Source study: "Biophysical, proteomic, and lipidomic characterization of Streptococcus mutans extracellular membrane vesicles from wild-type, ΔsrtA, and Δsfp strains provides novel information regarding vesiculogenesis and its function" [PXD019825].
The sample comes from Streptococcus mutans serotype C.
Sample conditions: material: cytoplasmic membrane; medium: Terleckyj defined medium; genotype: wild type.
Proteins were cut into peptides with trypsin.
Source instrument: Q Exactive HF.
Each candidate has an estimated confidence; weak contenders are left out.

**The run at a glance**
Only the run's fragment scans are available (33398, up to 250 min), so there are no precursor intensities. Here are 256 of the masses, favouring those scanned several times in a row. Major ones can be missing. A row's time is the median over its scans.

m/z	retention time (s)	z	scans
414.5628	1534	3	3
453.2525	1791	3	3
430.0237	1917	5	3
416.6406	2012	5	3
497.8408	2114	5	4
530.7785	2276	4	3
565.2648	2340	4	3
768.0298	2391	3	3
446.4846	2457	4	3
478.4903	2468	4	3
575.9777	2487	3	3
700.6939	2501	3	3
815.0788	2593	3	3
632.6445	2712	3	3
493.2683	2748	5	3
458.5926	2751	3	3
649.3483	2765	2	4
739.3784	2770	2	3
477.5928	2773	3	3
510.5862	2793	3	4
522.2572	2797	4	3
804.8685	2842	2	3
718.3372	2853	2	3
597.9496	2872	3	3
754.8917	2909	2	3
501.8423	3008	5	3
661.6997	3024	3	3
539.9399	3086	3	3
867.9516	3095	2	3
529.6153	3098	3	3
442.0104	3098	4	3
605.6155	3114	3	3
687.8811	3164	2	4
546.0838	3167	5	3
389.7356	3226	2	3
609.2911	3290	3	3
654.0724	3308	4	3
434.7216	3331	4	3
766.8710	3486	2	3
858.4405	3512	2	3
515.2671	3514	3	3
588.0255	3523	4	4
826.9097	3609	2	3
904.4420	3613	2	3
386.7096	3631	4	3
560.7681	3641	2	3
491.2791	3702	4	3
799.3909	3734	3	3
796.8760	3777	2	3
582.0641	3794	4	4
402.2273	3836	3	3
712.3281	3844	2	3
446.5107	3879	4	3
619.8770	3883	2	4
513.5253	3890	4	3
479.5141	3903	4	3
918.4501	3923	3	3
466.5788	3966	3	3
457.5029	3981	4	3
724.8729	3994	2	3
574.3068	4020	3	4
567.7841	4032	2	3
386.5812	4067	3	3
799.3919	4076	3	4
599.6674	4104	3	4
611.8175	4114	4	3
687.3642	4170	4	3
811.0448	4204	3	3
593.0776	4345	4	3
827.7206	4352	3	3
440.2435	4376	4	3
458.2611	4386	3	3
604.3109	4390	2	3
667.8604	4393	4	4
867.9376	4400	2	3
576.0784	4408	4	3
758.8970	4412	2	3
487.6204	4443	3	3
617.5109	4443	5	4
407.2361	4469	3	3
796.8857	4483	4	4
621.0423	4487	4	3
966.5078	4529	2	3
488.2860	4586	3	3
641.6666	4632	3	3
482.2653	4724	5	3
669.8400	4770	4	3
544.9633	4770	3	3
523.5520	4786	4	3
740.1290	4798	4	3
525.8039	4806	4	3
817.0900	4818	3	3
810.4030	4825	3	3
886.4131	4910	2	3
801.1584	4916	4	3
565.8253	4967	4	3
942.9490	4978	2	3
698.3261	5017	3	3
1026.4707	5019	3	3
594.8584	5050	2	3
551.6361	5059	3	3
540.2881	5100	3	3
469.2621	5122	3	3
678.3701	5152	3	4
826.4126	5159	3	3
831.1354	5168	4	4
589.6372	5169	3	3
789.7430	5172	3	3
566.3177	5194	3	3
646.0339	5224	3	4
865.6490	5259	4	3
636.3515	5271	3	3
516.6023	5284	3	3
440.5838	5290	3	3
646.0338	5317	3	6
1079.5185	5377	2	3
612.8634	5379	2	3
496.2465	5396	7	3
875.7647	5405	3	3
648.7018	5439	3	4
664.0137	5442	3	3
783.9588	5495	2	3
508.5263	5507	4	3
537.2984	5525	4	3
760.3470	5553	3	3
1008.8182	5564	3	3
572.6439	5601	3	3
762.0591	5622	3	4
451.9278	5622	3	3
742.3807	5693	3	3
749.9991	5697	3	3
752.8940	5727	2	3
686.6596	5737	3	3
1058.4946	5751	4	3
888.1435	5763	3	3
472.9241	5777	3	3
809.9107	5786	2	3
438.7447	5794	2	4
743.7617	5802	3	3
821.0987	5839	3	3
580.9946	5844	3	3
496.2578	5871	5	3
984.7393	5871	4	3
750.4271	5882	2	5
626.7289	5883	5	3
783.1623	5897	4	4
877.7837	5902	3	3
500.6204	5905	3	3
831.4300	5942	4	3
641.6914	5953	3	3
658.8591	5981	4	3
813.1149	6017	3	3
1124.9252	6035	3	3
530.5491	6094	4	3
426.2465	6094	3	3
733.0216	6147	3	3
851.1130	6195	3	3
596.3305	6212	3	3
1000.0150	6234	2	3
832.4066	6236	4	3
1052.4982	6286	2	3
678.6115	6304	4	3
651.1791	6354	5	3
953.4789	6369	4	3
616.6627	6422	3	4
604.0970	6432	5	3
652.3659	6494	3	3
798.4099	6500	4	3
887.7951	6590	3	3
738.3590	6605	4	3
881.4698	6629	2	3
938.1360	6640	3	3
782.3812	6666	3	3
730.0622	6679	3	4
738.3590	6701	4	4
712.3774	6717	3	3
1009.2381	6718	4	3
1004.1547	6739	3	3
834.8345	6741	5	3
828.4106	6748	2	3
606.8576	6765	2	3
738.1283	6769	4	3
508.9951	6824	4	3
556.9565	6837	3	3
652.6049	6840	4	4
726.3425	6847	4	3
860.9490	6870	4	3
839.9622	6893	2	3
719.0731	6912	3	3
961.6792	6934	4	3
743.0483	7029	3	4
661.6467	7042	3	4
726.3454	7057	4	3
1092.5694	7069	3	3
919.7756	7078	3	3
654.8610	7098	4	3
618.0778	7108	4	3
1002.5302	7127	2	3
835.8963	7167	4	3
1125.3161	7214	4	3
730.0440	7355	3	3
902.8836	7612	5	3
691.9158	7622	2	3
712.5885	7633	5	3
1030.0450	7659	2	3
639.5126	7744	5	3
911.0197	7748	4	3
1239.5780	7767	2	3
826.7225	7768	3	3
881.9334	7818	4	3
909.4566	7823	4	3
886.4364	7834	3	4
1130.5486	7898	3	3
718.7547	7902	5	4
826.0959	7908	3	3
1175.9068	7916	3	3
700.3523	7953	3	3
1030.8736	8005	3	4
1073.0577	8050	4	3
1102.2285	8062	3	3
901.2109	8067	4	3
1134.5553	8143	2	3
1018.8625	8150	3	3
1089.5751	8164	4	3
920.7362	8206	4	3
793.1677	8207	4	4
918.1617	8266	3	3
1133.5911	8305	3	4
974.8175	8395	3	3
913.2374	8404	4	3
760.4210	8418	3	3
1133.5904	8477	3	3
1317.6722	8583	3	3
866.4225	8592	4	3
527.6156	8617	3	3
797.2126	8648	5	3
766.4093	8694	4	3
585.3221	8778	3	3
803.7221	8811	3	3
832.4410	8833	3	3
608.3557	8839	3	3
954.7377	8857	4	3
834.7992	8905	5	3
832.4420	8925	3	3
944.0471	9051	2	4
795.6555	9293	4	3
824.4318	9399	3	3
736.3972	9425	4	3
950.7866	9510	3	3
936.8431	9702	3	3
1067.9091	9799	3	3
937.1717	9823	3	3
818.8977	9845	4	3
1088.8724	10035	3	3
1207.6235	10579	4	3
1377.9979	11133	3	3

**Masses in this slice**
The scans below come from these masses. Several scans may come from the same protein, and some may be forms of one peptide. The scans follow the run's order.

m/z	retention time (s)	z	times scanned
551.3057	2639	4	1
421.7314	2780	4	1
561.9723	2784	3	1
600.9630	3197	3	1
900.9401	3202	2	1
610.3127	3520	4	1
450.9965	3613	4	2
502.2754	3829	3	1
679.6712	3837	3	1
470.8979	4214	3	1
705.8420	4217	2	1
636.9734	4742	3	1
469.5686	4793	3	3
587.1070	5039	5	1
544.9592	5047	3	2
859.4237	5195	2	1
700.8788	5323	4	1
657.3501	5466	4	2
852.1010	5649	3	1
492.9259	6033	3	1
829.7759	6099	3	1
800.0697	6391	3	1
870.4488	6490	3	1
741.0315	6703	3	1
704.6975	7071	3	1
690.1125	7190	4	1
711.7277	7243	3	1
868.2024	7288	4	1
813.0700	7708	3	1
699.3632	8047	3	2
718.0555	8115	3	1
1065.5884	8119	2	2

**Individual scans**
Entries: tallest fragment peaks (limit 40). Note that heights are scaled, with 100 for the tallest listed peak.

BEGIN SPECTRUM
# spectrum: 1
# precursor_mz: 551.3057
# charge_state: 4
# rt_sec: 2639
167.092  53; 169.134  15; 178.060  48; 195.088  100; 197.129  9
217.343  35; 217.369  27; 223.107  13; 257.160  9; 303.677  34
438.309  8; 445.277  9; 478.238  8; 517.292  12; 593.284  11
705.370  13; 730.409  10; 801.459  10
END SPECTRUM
Peptide: GHPVKLEHIDKFADGIAVQK (0.60); else other (0.40)
Protein: L-threonine dehydratase (ilvA, A0AAX1K1M0), if the peptide is right
Fragment annotation:
- b2, 195.09
- a2, 167.09
- int(PV-28), 169.13
- y7, 730.41
- y8, 801.46
- y4, 445.28
- y2-18, 257.16
- int(PV), 197.13
- int(PVKL), 438.31

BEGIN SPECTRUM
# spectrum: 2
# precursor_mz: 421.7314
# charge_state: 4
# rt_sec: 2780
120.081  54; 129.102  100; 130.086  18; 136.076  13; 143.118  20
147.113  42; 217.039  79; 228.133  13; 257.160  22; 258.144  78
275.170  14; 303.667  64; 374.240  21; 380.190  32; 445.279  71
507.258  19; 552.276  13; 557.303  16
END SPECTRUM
Peptide: LEHIDKFADGIAVQK (0.90)
Protein: L-threonine dehydratase (ilvA, A0AAX1K1M0)
Fragment annotation:
- y1-18, 129.10
- y2-17, 258.14
- y4, 445.28
- Imm-F, 120.08
- y1, 147.11
- b3, 380.19
- y2-18, 257.16
- y3, 374.24
- y1-17, 130.09
- y2, 275.17
- int(VQ), 228.13

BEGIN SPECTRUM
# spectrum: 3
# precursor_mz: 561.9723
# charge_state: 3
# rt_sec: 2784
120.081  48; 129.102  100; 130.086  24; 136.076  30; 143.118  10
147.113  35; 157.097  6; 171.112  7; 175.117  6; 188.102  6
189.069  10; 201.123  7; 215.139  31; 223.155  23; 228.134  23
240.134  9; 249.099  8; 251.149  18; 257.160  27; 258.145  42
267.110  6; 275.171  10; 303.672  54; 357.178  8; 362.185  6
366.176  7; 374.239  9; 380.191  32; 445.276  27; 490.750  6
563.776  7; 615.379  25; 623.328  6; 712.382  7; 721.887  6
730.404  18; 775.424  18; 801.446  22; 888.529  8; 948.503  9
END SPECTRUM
The same neutral mass as scan 2, in a different charge state and at about the same time. Shared peaks include scan 2's b3, y1, y2, y3 and y4.
Peptide: LEHIDKFADGIAVQK (0.99)
Protein: L-threonine dehydratase (ilvA, A0AAX1K1M0)
Fragment annotation:
- y1-18, 129.10
- Imm-F, 120.08
- y2-17, 258.15
- y1, 147.11
- b3, 380.19
- a2, 215.14
- y4, 445.28
- y2-18, 257.16
- y6, 615.38
- y1-17, 130.09
- int(VQ), 228.13
- int(HI-28), 223.16
- y8, 801.45
- int(HI), 251.15
- y7, 730.40
- y2, 275.17
- int(GI-28), 143.12
- y3, 374.24
- y9, 948.50
- int(EH-18), 249.10
- int(ADGI), 357.18
- y13-18(2+), 712.38
- int(GI), 171.11
- int(HID), 366.18
- b10(2+), 563.78
- b3-18, 362.19
- int(EH), 267.11

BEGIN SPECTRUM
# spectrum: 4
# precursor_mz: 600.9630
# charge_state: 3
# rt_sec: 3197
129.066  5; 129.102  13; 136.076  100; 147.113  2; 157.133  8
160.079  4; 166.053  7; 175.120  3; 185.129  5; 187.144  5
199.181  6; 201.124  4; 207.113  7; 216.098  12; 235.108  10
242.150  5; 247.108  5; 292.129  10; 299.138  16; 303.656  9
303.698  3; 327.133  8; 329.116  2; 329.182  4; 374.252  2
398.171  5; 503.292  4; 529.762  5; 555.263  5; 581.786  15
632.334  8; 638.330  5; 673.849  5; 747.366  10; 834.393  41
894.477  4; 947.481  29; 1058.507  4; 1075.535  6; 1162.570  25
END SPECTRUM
Peptide: GAYYAISQLSDEEKAR (0.99)
Protein: L-threonine dehydratase (ilvA, A0AAX1K1M0)
Fragment annotation:
- Imm-Y, 136.08
- y7, 834.39
- y8, 947.48
- y10, 1162.57
- int(YY-28), 299.14
- y10(2+), 581.79
- int(SQ), 216.10
- y6, 747.37
- int(AY), 235.11
- b3, 292.13
- y5, 632.33
- int(AI-28), 157.13
- int(YY), 327.13
- int(AY-28), 207.11
- y9, 1075.54
- y9-17(2+), 529.76
- int(AI), 185.13
- y12(2+), 673.85
- int(QL), 242.15
- int(AYY), 398.17
- b2, 129.07
- y11(2+), 638.33
- int(ISQ), 329.18
- int(IS), 201.12
- y4, 503.29
- y9-17, 1058.51
- y1, 175.12
- y3, 374.25

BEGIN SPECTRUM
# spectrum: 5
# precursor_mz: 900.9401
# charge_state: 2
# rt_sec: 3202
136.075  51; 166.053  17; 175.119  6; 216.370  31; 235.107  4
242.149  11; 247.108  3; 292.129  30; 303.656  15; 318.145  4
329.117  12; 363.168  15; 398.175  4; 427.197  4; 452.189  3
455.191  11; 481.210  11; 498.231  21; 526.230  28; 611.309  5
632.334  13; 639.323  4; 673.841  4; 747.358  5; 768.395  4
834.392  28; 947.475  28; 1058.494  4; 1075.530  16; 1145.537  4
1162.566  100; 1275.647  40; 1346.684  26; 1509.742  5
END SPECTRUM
Same neutral mass as scan 4, at another charge and at about the same time. The peaks in common include that scan's y1, y5, y6, y7, y8, y9, y10 and y12(2+).
Peptide: GAYYAISQLSDEEKAR (0.99)
Protein: L-threonine dehydratase (ilvA, A0AAX1K1M0)
Fragment annotation:
- y10, 1162.57
- Imm-Y, 136.08
- y11, 1275.65
- b3, 292.13
- y8, 947.48
- y7, 834.39
- b5, 526.23
- y12, 1346.68
- a5, 498.23
- y9, 1075.53
- y5, 632.33
- int(QL), 242.15
- b4, 455.19
- y1, 175.12
- y6, 747.36
- y13, 1509.74
- int(AY), 235.11
- a4, 427.20
- y9-17, 1058.49
- y12(2+), 673.84
- y10-17, 1145.54

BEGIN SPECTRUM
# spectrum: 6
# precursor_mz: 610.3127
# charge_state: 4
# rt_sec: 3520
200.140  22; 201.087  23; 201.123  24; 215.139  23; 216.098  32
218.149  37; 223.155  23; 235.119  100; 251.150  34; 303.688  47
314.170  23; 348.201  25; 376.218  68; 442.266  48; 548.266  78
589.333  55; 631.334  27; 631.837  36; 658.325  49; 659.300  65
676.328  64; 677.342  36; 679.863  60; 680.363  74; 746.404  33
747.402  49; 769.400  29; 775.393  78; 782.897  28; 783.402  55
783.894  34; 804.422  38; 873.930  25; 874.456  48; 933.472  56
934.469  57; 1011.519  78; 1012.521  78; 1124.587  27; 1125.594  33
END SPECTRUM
Peptide: KAELFSQEFPHIHVVQGDGTAK (0.90)
Protein: Trk system potassium uptake protein TrkA (trkA, Q8DSR3)
Fragment annotation:
- int(PH), 235.12
- y10 iso1, 1012.52
- y6, 548.27
- y10, 1011.52
- y8, 775.39
- y13(2+) iso1, 680.36
- y4, 376.22
- y7-17, 659.30
- y7, 676.33
- y13(2+), 679.86
- b8 iso1, 934.47
- b8, 933.47
- b5, 589.33
- b4, 442.27
- y9, 874.46
- b7, 804.42
- y2, 218.15
- y12(2+) iso1, 631.84
- int(HI), 251.15
- int(SQ), 216.10
- b13(2+), 782.90
- y12(2+), 631.33
- int(PHI), 348.20
- y2-17, 201.12
- int(HI-28), 223.16
- int(AEL), 314.17
- int(AE), 201.09
- b2, 200.14

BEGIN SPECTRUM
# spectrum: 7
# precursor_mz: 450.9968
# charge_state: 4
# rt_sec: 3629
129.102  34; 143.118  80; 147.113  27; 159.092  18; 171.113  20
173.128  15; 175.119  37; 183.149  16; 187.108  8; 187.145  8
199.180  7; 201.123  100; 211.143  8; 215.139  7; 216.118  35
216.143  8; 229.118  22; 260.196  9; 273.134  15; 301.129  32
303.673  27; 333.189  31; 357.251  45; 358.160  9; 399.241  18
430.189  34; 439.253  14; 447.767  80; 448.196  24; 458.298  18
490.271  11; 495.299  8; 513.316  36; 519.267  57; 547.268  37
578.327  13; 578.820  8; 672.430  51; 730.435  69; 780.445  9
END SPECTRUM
Peptide: HYFVVNFPQRPGALR (0.99)
Protein: L-threonine dehydratase (ilvA, A0AAX1K1M0)
Fragment annotation:
- y8(2+), 447.77
- b4, 547.27
- y1, 175.12
- y5, 513.32
- b3-18, 430.19
- b2, 301.13
- b3, 448.20
- y7(2+), 399.24
- a2, 273.13
- y8-17(2+), 439.25
- y10(2+), 578.33
- y7-17, 780.45

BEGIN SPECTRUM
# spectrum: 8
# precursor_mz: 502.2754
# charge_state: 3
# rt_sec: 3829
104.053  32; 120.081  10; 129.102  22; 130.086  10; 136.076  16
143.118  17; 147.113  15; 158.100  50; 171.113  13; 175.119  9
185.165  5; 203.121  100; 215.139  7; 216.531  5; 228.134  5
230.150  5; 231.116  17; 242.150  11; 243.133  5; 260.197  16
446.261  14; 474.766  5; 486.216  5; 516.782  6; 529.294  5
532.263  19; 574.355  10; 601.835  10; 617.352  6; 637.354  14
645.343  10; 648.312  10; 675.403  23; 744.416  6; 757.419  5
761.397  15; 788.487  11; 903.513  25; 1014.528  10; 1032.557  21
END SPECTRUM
Peptide: RFNNIVIC(cam)AIER (0.90)
Protein: Trk system potassium uptake protein TrkA (trkA, Q8DSR3)
Fragment annotation:
- b4, 532.26
- y6, 761.40
- y5, 648.31
- b5, 645.34
- Imm-F, 120.08
- y1, 175.12
- b6, 744.42
- a5, 617.35
Probably co-isolated: MVAGLEDITKGELK, charge 3, m/z 501.94; its peaks: y1 147.11, b2 231.12, y2 260.20, y4 446.26, y5 574.36, y6 675.40, y7 788.49, y8 903.51, y9 1032.56

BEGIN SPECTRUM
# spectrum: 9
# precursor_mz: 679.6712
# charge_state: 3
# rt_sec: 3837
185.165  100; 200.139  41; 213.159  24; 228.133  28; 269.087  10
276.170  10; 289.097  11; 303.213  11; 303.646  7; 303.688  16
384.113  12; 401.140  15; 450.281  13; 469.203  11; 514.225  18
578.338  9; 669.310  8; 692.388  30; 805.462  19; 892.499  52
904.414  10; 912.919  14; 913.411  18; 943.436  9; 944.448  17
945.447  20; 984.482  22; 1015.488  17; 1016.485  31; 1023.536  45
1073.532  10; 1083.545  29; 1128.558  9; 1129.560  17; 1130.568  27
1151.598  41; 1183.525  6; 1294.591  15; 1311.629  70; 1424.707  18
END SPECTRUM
Peptide: IVDGNNLC(cam)QMSLNQFRK (0.99)
Protein: Trk system potassium uptake protein TrkA (trkA, Q8DSR3)
Fragment annotation:
- a2, 185.17
- y10, 1311.63
- y7, 892.50
- y8, 1023.54
- y9, 1151.60
- int(NL-28), 200.14
- y5, 692.39
- int(NL), 228.13
- b2, 213.16
- y6, 805.46
- y11, 1424.71
- y10-17, 1294.59
- int(DGNN), 401.14
- y15(2+), 912.92
- y3, 450.28
- int(C(cam)Q), 289.10
- y2, 303.21
- y15-17(2+), 904.41
- y4, 578.34

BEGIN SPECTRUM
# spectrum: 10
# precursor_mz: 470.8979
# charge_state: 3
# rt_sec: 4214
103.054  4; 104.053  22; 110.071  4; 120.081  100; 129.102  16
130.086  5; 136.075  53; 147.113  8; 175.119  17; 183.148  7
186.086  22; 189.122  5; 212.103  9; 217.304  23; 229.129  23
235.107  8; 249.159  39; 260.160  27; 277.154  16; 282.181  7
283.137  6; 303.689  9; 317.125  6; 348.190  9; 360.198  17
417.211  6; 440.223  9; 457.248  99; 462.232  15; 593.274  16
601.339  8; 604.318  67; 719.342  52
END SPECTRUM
Peptide: YIANMVDFPNAR (0.99)
Protein: Trk system potassium uptake protein TrkA (trkA, Q8DSR3)
Fragment annotation:
- Imm-F, 120.08
- y4, 457.25
- y5, 604.32
- Imm-Y, 136.08
- y6, 719.34
- a2, 249.16
- y4(2+), 229.13
- Imm-M, 104.05
- int(AN), 186.09
- y1, 175.12
- y3, 360.20
- b2, 277.15
- b5, 593.27
- b4, 462.23
- int(PN), 212.10
- y4-17, 440.22
- b3, 348.19
- int(ANM), 317.13
- int(PNA), 283.14

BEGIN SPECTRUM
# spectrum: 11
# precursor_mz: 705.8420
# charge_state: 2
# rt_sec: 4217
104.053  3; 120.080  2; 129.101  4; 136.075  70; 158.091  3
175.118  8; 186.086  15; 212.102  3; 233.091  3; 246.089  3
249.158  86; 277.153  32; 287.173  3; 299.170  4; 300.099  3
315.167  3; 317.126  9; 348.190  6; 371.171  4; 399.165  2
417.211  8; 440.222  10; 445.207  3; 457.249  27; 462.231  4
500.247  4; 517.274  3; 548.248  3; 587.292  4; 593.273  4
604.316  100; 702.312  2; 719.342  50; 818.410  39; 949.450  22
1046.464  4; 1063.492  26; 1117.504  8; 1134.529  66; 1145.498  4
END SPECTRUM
The same neutral mass as scan 10, in a different charge state and at about the same time. Recurring here: scan 10's b2, b3, b4, b5, y1, y4, y5 and y6.
Peptide: YIANMVDFPNAR (0.99)
Protein: Trk system potassium uptake protein TrkA (trkA, Q8DSR3)
Fragment annotation:
- y5, 604.32
- a2, 249.16
- Imm-Y, 136.08
- y10, 1134.53
- y6, 719.34
- y7, 818.41
- b2, 277.15
- y4, 457.25
- y9, 1063.49
- y8, 949.45
- int(AN), 186.09
- y4-17, 440.22
- int(ANM), 317.13
- y10-17, 1117.50
- y1, 175.12
- b3, 348.19
- y5-17, 587.29
- b5, 593.27
- y9-17, 1046.46
- int(IAN), 299.17
- b4, 462.23
- b4-17, 445.21
- int(NM), 246.09
- Imm-M, 104.05
- y1-17, 158.09
- int(PN), 212.10
- y6-17, 702.31
- Imm-F, 120.08

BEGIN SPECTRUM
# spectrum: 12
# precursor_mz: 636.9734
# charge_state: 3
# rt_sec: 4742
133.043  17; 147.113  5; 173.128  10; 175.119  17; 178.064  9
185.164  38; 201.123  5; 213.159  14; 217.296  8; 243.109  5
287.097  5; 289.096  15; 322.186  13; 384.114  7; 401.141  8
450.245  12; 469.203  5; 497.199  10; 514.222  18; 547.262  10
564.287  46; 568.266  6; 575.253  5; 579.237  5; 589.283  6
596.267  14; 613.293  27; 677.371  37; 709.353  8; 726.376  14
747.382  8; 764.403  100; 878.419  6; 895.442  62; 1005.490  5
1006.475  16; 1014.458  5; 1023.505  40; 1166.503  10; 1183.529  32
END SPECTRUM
Compared with scan 9, this peptide measures about 128.09 Da lighter. Recurring here: that scan's b2. Shifted by that mass: scan 9's y2 to 175.12 (y1 here), y3 to 322.19 (y2 here), y4 to 450.25 (y3 here), y5 to 564.29 (y4 here), y6 to 677.37 (y5 here).
Peptide: IVDGNNLC(cam)QMSLNQFR (0.99)
Protein: Trk system potassium uptake protein TrkA (trkA, Q8DSR3)
Fragment annotation:
- y6, 764.40
- y7, 895.44
- y4, 564.29
- y8, 1023.51
- a2, 185.16
- y5, 677.37
- y9, 1183.53
- b6, 613.29
- y1, 175.12
- Imm-C(cam), 133.04
- y8-17, 1006.48
- int(C(cam)Q), 289.10
- b6-17, 596.27
- b2, 213.16
- b7, 726.38
- y2, 322.19
- y3, 450.25
- y9-17, 1166.50
- int(SL-28), 173.13
- y4-17, 547.26
- int(DGNN), 401.14
- y6-17, 747.38
- b7-17, 709.35
- y7-17, 878.42
- int(SL), 201.12
- y8-18, 1005.49
- int(NQ), 243.11
- b9, 1014.46
- int(DGN), 287.10

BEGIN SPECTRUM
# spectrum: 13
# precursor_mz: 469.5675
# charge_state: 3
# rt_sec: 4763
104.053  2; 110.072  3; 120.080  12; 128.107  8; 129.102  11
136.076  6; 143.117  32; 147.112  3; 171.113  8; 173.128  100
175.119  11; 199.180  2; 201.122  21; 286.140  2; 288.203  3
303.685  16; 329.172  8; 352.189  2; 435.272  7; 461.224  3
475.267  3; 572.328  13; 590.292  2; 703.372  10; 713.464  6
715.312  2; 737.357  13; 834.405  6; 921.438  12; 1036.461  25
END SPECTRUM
Peptide: SIAVDSMMHFIR (0.99)
Protein: Trk system potassium uptake protein TrkA (trkA, Q8DSR3)
Fragment annotation:
- a2, 173.13
- int(AV-28), 143.12
- y8, 1036.46
- b2, 201.12
- y4, 572.33
- y7, 921.44
- Imm-F, 120.08
- y1, 175.12
- y5, 703.37
- int(AV), 171.11
- y3, 435.27
- y6, 834.41
- Imm-H, 110.07
- y7(2+), 461.22
- y2, 288.20
- int(AVD), 286.14
- Imm-M, 104.05
- y5(2+), 352.19

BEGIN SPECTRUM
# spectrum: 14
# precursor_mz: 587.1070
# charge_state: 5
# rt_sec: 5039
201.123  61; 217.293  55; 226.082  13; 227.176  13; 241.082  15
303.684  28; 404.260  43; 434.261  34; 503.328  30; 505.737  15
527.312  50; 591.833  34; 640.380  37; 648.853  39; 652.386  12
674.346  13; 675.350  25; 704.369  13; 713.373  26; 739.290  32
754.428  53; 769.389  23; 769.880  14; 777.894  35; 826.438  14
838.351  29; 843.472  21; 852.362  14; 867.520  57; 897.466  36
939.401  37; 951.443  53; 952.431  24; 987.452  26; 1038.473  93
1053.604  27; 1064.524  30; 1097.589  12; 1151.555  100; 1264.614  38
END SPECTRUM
Peptide: SLVEEEHDVILIEENESVLNHVTKR (0.99)
Protein: Trk system potassium uptake protein TrkA (trkA, Q8DSR3)
Fragment annotation:
- b10, 1151.56
- b9, 1038.47
- b2, 201.12
- y7, 867.52
- y6, 754.43
- y9(2+), 527.31
- y3, 404.26
- y11(2+), 648.85
- b22(2+), 1264.61
- b8, 939.40
- y13(2+), 777.89
- y10(2+), 591.83
- y7(2+), 434.26
- y4, 503.33
- y9, 1053.60
- y12(2+), 713.37
- int(IL), 227.18
- y12-18(2+), 704.37

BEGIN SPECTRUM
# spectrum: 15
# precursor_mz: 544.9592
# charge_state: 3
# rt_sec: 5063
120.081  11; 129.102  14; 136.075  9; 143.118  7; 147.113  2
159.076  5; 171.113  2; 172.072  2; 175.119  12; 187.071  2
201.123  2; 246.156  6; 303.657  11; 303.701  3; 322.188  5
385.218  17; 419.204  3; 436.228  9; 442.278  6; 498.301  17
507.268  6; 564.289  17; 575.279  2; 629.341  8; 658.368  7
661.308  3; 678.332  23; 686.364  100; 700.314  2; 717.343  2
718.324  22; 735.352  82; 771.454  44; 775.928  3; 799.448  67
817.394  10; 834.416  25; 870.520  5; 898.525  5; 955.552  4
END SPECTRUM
Peptide: RLDIMGIVGNGANFR (0.99)
Protein: Trk system potassium uptake protein TrkA (trkA, Q8DSR3)
Fragment annotation:
- b6, 686.36
- y7, 735.35
- b7, 799.45
- a7, 771.45
- y8, 834.42
- y6, 678.33
- y7-17, 718.32
- y5, 564.29
- b3, 385.22
- b4, 498.30
- y1, 175.12
- Imm-F, 120.08
- y8-17, 817.39
- y3, 436.23
- b5, 629.34
- a6, 658.37
- int(GI-28), 143.12
- y4, 507.27
- y2, 322.19
- a8, 870.52
- b8, 898.53
- b9, 955.55
- y6-17, 661.31
- y3-17, 419.20
- int(GI), 171.11
- int(GN), 172.07

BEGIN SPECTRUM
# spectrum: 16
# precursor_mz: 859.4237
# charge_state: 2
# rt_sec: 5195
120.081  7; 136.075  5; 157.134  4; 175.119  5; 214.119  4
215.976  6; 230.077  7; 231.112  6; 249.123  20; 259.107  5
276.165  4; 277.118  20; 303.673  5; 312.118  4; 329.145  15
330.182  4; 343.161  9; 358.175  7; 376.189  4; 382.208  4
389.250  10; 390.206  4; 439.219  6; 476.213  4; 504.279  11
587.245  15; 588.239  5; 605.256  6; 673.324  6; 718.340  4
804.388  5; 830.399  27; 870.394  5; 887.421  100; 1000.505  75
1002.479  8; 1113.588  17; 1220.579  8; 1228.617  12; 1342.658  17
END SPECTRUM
Peptide: EFVNDILGPNDDITR (0.99)
Protein: L-threonine dehydratase (ilvA, A0AAX1K1M0)
Fragment annotation:
- y8, 887.42
- y9, 1000.51
- y7, 830.40
- b2, 277.12
- a2, 249.12
- y12, 1342.66
- y10, 1113.59
- int(VND), 329.15
- b5-18, 587.25
- y11, 1228.62
- y4, 504.28
- y3, 389.25
- int(NDI), 343.16
- b3-18, 358.18
- Imm-F, 120.08
- int(ND), 230.08
- b5, 605.26
- y1, 175.12
- y8-17, 870.39
- b2-18, 259.11
- int(FVND), 476.21
- b3, 376.19
- int(VN), 214.12
- int(LGPN), 382.21
- y2, 276.17
- b6, 718.34

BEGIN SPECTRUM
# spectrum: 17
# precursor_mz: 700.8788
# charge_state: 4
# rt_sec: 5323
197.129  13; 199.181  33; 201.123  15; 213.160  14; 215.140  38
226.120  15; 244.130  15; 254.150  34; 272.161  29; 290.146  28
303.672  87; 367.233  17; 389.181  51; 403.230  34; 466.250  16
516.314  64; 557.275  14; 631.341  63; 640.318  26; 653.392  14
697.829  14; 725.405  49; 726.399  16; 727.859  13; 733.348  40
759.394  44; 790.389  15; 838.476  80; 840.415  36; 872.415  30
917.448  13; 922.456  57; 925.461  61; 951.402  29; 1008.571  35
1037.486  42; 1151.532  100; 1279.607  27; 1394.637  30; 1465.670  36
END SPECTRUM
Peptide: ANKGTGPVLIGITLADKNDYQDLIDR (0.99)
Protein: L-threonine dehydratase (ilvA, A0AAX1K1M0)
Fragment annotation:
- y9, 1151.53
- b9, 838.48
- y4, 516.31
- y5, 631.34
- y16(2+), 925.46
- y7, 922.46
- b8, 725.41
- y6, 759.39
- y8, 1037.49
- y12(2+), 733.35
- int(IT), 215.14
- y12, 1465.67
- y14(2+), 840.42
- b11, 1008.57
- y3, 403.23
- int(GPV), 254.15
- y11, 1394.64
- int(GIT), 272.16
- y2, 290.15
- y10, 1279.61
- y10(2+), 640.32
- int(GPVL), 367.23
- int(DK), 244.13
- int(VL), 213.16
- y11(2+), 697.83
- int(PV), 197.13

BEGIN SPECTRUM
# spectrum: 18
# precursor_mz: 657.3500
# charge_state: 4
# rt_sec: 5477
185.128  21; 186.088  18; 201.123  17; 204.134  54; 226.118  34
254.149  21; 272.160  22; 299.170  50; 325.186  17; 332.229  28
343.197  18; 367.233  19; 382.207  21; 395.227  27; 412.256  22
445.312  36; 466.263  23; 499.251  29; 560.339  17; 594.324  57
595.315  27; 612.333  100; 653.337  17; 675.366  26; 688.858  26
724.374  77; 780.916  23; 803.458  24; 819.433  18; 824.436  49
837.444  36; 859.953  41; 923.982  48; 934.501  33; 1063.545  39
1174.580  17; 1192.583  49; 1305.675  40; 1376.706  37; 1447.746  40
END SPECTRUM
Peptide: QGIIAEPAGAASIAALEEMKDDIKGK (0.99)
Protein: L-threonine dehydratase (ilvA, A0AAX1K1M0)
Fragment annotation:
- b6, 612.33
- y13(2+), 724.37
- b6-18, 594.32
- y2, 204.13
- b3, 299.17
- y10, 1192.58
- y15(2+), 824.44
- y18(2+), 923.98
- y16(2+), 859.95
- y11, 1305.68
- y13, 1447.75
- y9, 1063.55
- y12, 1376.71
- b9, 837.44
- y4, 445.31
- int(PAG), 226.12
- y8, 934.50
- y3, 332.23
- b4-17, 395.23
- y6, 675.37
- y12(2+), 688.86
- y7, 803.46
- y14(2+), 780.92
- b5-17, 466.26
- y5-17(2+), 272.16
- b4, 412.26
- int(IA), 185.13
- b9-18, 819.43
- int(AASI), 343.20
- b2, 186.09
- int(SI), 201.12
- y11(2+), 653.34
- y10-18, 1174.58
- y5, 560.34

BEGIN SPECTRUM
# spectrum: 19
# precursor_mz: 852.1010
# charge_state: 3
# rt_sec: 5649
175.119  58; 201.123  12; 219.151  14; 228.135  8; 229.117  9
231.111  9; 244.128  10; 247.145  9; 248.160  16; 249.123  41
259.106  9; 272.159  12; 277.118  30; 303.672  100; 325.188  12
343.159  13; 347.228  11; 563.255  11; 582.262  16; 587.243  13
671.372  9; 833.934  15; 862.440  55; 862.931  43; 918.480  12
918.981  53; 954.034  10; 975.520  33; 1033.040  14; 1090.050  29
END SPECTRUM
Peptide: EFVNDILGPNDDITRFEYIKR (0.90)
Protein: L-threonine dehydratase (ilvA, A0AAX1K1M0)
Fragment annotation:
- y1, 175.12
- y14(2+), 862.44
- y15(2+), 918.98
- a2, 249.12
- y16(2+), 975.52
- b2, 277.12
- y18(2+), 1090.05
- y13(2+), 833.93
- y17(2+), 1033.04
- int(FV-28), 219.15
- b5-18, 587.24
- int(NDI), 343.16
- int(DI-28), 201.12
- int(DI), 229.12
- int(FV), 247.15
- b2-18, 259.11

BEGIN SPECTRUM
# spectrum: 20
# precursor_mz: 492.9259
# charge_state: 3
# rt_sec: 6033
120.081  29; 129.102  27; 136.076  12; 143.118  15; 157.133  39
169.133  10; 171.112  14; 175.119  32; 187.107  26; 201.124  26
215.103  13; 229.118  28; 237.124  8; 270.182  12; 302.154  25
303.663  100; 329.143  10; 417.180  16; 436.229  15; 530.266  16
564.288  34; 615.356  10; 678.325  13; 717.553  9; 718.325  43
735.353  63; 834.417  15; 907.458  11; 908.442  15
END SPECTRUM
Relative to scan 15, this peptide measures about 156.10 Da lighter. Recurring here: that scan's y1, y3, y5, y6, y7 and y8. Shifted by that mass: that scan's b3 to 229.12 (b2 here), b6 to 530.27 (b5 here).
Peptide: LDIMGIVGNGANFR (0.99)
Protein: Trk system potassium uptake protein TrkA (trkA, Q8DSR3)
Fragment annotation:
- y7, 735.35
- y7-17, 718.33
- y5, 564.29
- y1, 175.12
- Imm-F, 120.08
- b2, 229.12
- a2, 201.12
- int(IMG), 302.15
- int(DIMG), 417.18
- b5, 530.27
- int(GI-28), 143.12
- y3, 436.23
- y8, 834.42
- int(GI), 171.11
- y6, 678.33
- int(GIV), 270.18

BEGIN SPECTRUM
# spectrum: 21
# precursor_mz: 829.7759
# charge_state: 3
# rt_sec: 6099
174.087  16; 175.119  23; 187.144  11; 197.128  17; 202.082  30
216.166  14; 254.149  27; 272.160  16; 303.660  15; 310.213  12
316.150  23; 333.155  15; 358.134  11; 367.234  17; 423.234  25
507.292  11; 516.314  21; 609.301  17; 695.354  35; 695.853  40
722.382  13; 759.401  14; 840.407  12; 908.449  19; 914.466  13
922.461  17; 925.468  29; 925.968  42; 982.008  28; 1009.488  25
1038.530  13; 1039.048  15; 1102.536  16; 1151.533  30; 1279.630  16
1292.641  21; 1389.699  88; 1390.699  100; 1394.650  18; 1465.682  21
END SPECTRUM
Relative to scan 17, the neutral mass is about 313.18 Da lighter. Shared peaks include that scan's y6, y7, y9, y10, y11, y12, y14(2+) and y16(2+).
Peptide: GTGPVLIGITLADKNDYQDLIDR (0.99)
Protein: L-threonine dehydratase (ilvA, A0AAX1K1M0)
Fragment annotation:
- y16(2+) iso1, 925.97
- y9, 1151.53
- y16(2+), 925.47
- y17(2+), 982.01
- int(GPV), 254.15
- y1, 175.12
- y12, 1465.68
- y4, 516.31
- y11, 1394.65
- y7, 922.46
- int(GPVL), 367.23
- y10, 1279.63
- int(GIT), 272.16
- y6, 759.40
- int(PVL), 310.21
- y14(2+), 840.41
- b6-18, 507.29
Probably co-isolated: NSSSFSDLMKPPSVTGELADFTR, charge 3, m/z 829.40; its peaks: b2 202.08, y3 423.23, y5 609.30, y6 722.38, y8 908.45, y9 1009.49, y12 1292.64, y13 1389.70

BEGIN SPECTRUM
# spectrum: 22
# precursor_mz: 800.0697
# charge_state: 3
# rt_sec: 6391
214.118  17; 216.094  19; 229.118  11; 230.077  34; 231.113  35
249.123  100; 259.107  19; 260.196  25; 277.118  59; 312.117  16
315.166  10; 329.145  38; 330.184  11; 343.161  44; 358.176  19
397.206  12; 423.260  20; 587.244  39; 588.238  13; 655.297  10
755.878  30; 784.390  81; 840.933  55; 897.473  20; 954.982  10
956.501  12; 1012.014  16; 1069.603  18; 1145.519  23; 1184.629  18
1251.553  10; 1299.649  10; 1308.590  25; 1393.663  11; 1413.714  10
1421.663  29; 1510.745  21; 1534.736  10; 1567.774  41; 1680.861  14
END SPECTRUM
Compared with scan 19, this peptide measures about 156.09 Da lighter. The peaks in common include scan 19's b2. Moved by the same mass, divided by the ion's charge: that scan's y13(2+) to 755.88 (y12(2+) here), y14(2+) to 784.39 (y13(2+) here), y15(2+) to 840.93 (y14(2+) here), y16(2+) to 897.47 (y15(2+) here), y17(2+) to 954.98 (y16(2+) here).
Peptide: EFVNDILGPNDDITRFEYIK (0.99)
Protein: L-threonine dehydratase (ilvA, A0AAX1K1M0)
Fragment annotation:
- a2, 249.12
- y13(2+), 784.39
- b2, 277.12
- y14(2+), 840.93
- int(NDI), 343.16
- y13, 1567.77
- b5-18, 587.24
- int(VND), 329.15
- int(ND), 230.08
- y12(2+), 755.88
- y2, 260.20
- y12, 1510.75
- y3, 423.26
- y15(2+), 897.47
- b3-18, 358.18
- b2-18, 259.11
- y9, 1184.63
- y8, 1069.60
- int(VN), 214.12
- y17(2+), 1012.01
- y14, 1680.86
- int(DI), 229.12
- y16(2+), 954.98
- y10, 1299.65

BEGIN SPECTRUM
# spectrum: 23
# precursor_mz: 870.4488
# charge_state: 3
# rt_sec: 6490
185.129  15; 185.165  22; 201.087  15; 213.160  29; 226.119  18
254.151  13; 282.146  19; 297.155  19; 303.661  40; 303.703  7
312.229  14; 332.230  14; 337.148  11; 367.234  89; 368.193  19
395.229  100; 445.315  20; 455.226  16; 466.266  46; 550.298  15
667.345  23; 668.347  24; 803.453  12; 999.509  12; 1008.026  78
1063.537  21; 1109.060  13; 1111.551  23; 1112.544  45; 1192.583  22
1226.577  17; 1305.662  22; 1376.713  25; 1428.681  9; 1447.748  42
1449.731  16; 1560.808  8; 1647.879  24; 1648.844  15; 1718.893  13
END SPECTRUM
Compared with scan 18, the neutral mass is about 17.05 Da lighter. Recurring here: scan 18's y3, y4, y7, y9, y10, y11, y12 and y13.
Peptide: (pyro)-QGIIAEPAGAASIAALEEMKDDIKGK (0.90)
Protein: L-threonine dehydratase (ilvA, A0AAX1K1M0)
Fragment annotation:
- b4, 395.23
- a4, 367.23
- y20(2+), 1008.03
- b5, 466.27
- y13, 1447.75
- y12, 1376.71
- y15, 1647.88
- y10, 1192.58
- y11, 1305.66
- y9, 1063.54
- y4, 445.32
- int(PAGA), 297.16
- b3, 282.15
- int(PAGAA), 368.19
- int(PAG), 226.12
- int(PAGAAS), 455.23
- int(IA), 185.13
- int(AE), 201.09
- y3, 332.23
- y16, 1718.89
- a3, 254.15
- y20-17(2+), 999.51
- y7, 803.45
- y14, 1560.81

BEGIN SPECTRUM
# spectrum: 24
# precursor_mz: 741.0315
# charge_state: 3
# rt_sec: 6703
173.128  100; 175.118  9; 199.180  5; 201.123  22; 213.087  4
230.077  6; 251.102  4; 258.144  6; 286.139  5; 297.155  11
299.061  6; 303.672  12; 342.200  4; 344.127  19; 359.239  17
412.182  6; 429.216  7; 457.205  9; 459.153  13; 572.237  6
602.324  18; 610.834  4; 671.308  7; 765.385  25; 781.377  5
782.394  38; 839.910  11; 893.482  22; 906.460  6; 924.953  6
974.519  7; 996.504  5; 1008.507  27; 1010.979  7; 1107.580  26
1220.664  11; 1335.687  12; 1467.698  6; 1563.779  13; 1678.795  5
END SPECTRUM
Peptide: unidentified

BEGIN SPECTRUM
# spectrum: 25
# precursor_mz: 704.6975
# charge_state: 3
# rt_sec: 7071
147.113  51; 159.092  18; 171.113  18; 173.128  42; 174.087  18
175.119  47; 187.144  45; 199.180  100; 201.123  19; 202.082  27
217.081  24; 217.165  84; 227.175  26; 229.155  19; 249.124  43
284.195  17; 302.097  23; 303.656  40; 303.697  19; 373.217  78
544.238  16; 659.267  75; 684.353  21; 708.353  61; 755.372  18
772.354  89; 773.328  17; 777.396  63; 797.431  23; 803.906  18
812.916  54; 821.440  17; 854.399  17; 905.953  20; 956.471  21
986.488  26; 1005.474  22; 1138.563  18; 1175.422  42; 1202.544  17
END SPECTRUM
Peptide: LIGVDEGLISETLIDM(ox)YSK (0.99)
Protein: L-threonine dehydratase (ilvA, A0AAX1K1M0)
Fragment annotation:
- a2, 199.18
- y6, 772.35
- y5, 659.27
- y6-64, 708.35
- y1, 147.11
- b2, 227.18
- y8, 986.49
- int(DEG), 302.10
- b8, 797.43
- b7, 684.35
- y16-18(2+), 905.95
- y10-64, 1138.56
- y10, 1202.54
- y7-64, 821.44
- b3, 284.20
- y4, 544.24

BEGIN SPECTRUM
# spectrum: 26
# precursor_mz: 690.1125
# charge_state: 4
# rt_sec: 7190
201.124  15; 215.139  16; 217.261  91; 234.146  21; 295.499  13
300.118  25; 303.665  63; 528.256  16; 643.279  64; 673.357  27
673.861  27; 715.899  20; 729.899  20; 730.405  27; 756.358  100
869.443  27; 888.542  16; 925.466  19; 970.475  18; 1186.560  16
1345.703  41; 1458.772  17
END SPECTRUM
Peptide: KYVDRLIGVDEGLISETLIDMYSK (0.90)
Protein: L-threonine dehydratase (ilvA, A0AAX1K1M0)
Fragment annotation:
- y6, 756.36
- y5, 643.28
- b12, 1345.70
- b12(2+), 673.36
- b12(2+) iso1, 673.86
- y7, 869.44
- b13(2+) iso1, 730.41
- y2, 234.15
- b13(2+), 729.90
- y8, 970.48
- b13, 1458.77
- b7, 888.54
- int(TL), 215.14
- y10, 1186.56
- y4, 528.26
- int(IS), 201.12

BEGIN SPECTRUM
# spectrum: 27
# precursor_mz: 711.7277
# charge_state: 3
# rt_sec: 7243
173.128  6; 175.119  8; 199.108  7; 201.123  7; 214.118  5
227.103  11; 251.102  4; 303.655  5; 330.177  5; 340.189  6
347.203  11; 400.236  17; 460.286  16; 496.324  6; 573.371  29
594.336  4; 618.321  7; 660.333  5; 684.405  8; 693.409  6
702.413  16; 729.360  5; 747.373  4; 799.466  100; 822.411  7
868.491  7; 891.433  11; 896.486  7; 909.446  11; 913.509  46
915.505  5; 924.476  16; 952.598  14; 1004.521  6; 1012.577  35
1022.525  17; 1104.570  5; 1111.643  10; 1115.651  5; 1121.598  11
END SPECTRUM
Peptide: DKNFLGFSLVVNPELLTAR (0.99)
Protein: Trk system potassium uptake protein TrkA (trkA, Q8DSR3)
Fragment annotation:
- y7, 799.47
- y8, 913.51
- y9, 1012.58
- y5, 573.37
- b9, 1022.53
- y7(2+), 400.24
- y6, 702.41
- y4, 460.29
- y3, 347.20
- b10, 1121.60
- b2-17, 227.10
- b8-18, 891.43
- b8, 909.45
- y10, 1111.64
- y1, 175.12
- y6-18, 684.41
- y8-17, 896.49
- b7, 822.41
- b5, 618.32
- b9-18, 1004.52
- b10-17, 1104.57
- a3, 330.18
- int(VN), 214.12
Probably co-isolated: SIKADMTLFDYNDLTYPFIVHVIK, charge 4, m/z 711.62; its peaks: b2 201.12, y4 496.32, b7 747.37, y8 952.60, y9 1115.65

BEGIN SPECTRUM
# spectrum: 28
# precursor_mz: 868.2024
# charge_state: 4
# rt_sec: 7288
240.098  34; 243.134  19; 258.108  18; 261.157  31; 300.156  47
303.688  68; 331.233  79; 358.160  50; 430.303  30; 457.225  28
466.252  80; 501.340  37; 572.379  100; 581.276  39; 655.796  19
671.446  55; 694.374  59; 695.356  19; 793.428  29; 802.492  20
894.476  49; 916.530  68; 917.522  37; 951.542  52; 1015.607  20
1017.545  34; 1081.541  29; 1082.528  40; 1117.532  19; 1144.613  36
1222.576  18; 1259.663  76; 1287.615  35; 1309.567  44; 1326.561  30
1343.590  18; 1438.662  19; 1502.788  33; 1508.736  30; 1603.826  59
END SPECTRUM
Peptide: ILEQADVQHC(cam)DIFIAITDKDEVNMVAAVLAK (0.90)
Protein: Trk system potassium uptake protein TrkA (trkA, Q8DSR3)
Fragment annotation:
- y6, 572.38
- y3, 331.23
- y12, 1259.66
- y9, 916.53
- y13(2+), 694.37
- y15, 1603.83
- y7, 671.45
- y17(2+), 894.48
- b11, 1309.57
- y5, 501.34
- int(EQ-18), 240.10
- y14, 1502.79
- y4, 430.30
- y15-18(2+), 793.43
- y10, 1015.61
- y8, 802.49
- int(LE), 243.13
- int(EQ), 258.11

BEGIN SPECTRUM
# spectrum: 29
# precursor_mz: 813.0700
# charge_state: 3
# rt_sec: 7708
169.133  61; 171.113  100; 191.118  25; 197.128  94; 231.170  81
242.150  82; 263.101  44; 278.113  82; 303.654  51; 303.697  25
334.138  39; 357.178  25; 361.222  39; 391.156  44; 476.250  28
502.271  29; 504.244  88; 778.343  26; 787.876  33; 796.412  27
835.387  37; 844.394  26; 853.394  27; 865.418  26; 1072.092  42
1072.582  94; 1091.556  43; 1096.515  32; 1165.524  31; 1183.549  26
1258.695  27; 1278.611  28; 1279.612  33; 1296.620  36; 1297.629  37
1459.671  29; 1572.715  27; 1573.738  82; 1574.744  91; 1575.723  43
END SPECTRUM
Peptide: LGAFDPGYINLHGNESLYNMLV (0.60); else other (0.40)
Protein: L-threonine dehydratase (ilvA, A0AAX1K1M0), if the peptide is right
Fragment annotation:
- b2, 171.11
- b5, 504.24
- b3, 242.15
- y2, 231.17
- int(AFD), 334.14
- y4, 476.25

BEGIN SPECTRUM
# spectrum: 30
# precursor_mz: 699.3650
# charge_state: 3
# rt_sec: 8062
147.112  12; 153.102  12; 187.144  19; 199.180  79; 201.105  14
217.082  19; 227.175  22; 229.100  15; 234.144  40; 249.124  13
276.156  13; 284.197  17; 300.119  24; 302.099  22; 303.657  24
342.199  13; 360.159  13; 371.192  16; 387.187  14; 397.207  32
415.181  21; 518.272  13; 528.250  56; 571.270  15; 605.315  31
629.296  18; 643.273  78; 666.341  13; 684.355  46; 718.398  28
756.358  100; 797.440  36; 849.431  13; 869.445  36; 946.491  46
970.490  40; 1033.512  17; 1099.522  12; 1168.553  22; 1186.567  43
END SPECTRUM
Against scan 25, this peptide measures about 16.00 Da lighter. The peaks in common include scan 25's b2, b3, b7, b8 and y1. Moved by the same mass: that scan's y4 to 528.25, y5 to 643.27, y6 to 756.36, y8 to 970.49, y10 to 1186.57.
Peptide: LIGVDEGLISETLIDMYSK (0.99)
Protein: L-threonine dehydratase (ilvA, A0AAX1K1M0)
Fragment annotation:
- y6, 756.36
- a2, 199.18
- y5, 643.27
- y4, 528.25
- b7, 684.36
- y10, 1186.57
- y8, 970.49
- y2, 234.14
- y7, 869.45
- b8, 797.44
- y3, 397.21
- int(DEG), 302.10
- y10-18, 1168.55
- b2, 227.18
- int(DEGL), 415.18
- int(SE), 217.08
- b3, 284.20
- b7-18, 666.34
- int(IDM), 360.16
- int(LID), 342.20
- y1, 147.11
- y9, 1099.52

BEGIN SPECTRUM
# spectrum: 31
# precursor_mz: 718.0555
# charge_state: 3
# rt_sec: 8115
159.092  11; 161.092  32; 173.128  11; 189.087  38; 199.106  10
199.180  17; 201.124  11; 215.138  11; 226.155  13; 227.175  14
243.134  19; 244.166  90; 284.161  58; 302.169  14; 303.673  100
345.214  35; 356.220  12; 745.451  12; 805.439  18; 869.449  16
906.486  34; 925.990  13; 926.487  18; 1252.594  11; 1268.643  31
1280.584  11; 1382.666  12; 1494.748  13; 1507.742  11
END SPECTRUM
Peptide: TSILEIINPEQFSSIITPK plus a sodium ion in place of a proton (+21.982 Da), site not determined (0.90)
Protein: Trk system potassium uptake protein TrkA (trkA, Q8DSR3)
Fragment annotation:
- y2, 244.17
- b3-18, 284.16
- b2, 189.09
- y3, 345.21
- a2, 161.09
- y11, 1268.64
- int(LE), 243.13
- y16(2+) iso1, 926.49
- int(IL-28), 199.18
- y15(2+), 869.45
- int(IL), 227.18
- b3, 302.17
- b13, 1494.75
- y2-18, 226.16
- y16(2+), 925.99
- int(ILE), 356.22
- y12, 1382.67
- y7, 745.45
- int(SI), 201.12
- int(SI-28), 173.13
- int(IT), 215.14
- int(TP), 199.11

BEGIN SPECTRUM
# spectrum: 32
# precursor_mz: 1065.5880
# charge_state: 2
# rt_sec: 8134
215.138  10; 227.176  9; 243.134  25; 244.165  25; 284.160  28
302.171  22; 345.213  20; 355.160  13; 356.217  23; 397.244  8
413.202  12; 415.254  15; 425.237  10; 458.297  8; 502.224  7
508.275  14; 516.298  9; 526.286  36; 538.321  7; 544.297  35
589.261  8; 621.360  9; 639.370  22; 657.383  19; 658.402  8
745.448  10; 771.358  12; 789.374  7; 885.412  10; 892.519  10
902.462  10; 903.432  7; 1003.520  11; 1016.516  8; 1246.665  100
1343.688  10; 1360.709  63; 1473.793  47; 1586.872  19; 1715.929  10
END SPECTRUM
Relative to scan 31, the neutral mass is about 21.98 Da lighter. The peaks in common include scan 31's b3, y2, y3 and y7. Shifted by that mass: that scan's y11 to 1246.67, y12 to 1360.71.
Peptide: TSILEIINPEQFSSIITPK (0.99)
Protein: Trk system potassium uptake protein TrkA (trkA, Q8DSR3)
Fragment annotation:
- y11, 1246.67
- y12, 1360.71
- y13, 1473.79
- b5-18, 526.29
- b5, 544.30
- b3-18, 284.16
- int(LE), 243.13
- y2, 244.17
- int(ILE), 356.22
- b6-18, 639.37
- b3, 302.17
- y3, 345.21
- b6, 657.38
- y14, 1586.87
- b4, 415.25
- int(PEQ), 355.16
- y15, 1715.93
- y8, 892.52
- y7, 745.45
- y12-17, 1343.69
- int(IT), 215.14
- a5, 516.30
- int(IL), 227.18
- b4-18, 397.24
- y4, 458.30
- int(PEQFS), 589.26

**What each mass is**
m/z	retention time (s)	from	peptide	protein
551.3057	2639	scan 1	GHPVKLEHIDKFADGIAVQK (uncertain)	ilvA, if the peptide is right
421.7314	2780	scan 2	LEHIDKFADGIAVQK	ilvA
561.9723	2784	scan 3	LEHIDKFADGIAVQK	ilvA
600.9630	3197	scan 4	GAYYAISQLSDEEKAR	ilvA
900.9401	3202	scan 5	GAYYAISQLSDEEKAR	ilvA
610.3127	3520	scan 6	KAELFSQEFPHIHVVQGDGTAK	trkA
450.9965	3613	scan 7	HYFVVNFPQRPGALR	ilvA
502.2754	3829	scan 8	RFNNIVIC(cam)AIER	trkA
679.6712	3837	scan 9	IVDGNNLC(cam)QMSLNQFRK	trkA
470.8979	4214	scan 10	YIANMVDFPNAR	trkA
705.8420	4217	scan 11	YIANMVDFPNAR	trkA
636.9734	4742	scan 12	IVDGNNLC(cam)QMSLNQFR	trkA
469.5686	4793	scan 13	SIAVDSMMHFIR	trkA
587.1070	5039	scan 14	SLVEEEHDVILIEENESVLNHVTKR	trkA
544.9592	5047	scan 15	RLDIMGIVGNGANFR	trkA
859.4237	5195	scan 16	EFVNDILGPNDDITR	ilvA
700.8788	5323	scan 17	ANKGTGPVLIGITLADKNDYQDLIDR	ilvA
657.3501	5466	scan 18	QGIIAEPAGAASIAALEEMKDDIKGK	ilvA
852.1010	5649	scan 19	EFVNDILGPNDDITRFEYIKR	ilvA
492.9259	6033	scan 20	LDIMGIVGNGANFR	trkA
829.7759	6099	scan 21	GTGPVLIGITLADKNDYQDLIDR	ilvA
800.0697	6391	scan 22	EFVNDILGPNDDITRFEYIK	ilvA
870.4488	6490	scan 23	(pyro)-QGIIAEPAGAASIAALEEMKDDIKGK	ilvA
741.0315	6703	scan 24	no label	-
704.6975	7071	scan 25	LIGVDEGLISETLIDM(ox)YSK	ilvA
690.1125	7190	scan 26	KYVDRLIGVDEGLISETLIDMYSK	ilvA
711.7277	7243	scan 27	DKNFLGFSLVVNPELLTAR	trkA
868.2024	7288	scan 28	ILEQADVQHC(cam)DIFIAITDKDEVNMVAAVLAK	trkA
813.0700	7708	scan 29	LGAFDPGYINLHGNESLYNMLV (uncertain)	ilvA, if the peptide is right
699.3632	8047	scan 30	LIGVDEGLISETLIDMYSK	ilvA
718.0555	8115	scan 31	TSILEIINPEQFSSIITPK, carrying a sodium ion in place of a proton (+21.982 Da) at an undetermined site	trkA
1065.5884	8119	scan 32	TSILEIINPEQFSSIITPK	trkA

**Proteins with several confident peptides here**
- Scans 2, 3, 4, 5, 7, 16, 17, 18, 19, 21, 22, 23, 25, 26 and 30: 11 peptides of L-threonine dehydratase (ilvA, A0AAX1K1M0). These scans cover residues 54-69, 228-242, 253-302 and 333-394 of its 416 residues. Scans 1 and 29 may belong here too.
- Scans 6, 8, 9, 10, 11, 12, 13, 14, 15, 20, 27, 28, 31 and 32: 12 peptides of Trk system potassium uptake protein TrkA (trkA, Q8DSR3). These scans cover residues 18-87, 110-140, 157-185, 262-283 and 329-359 of its 451 residues.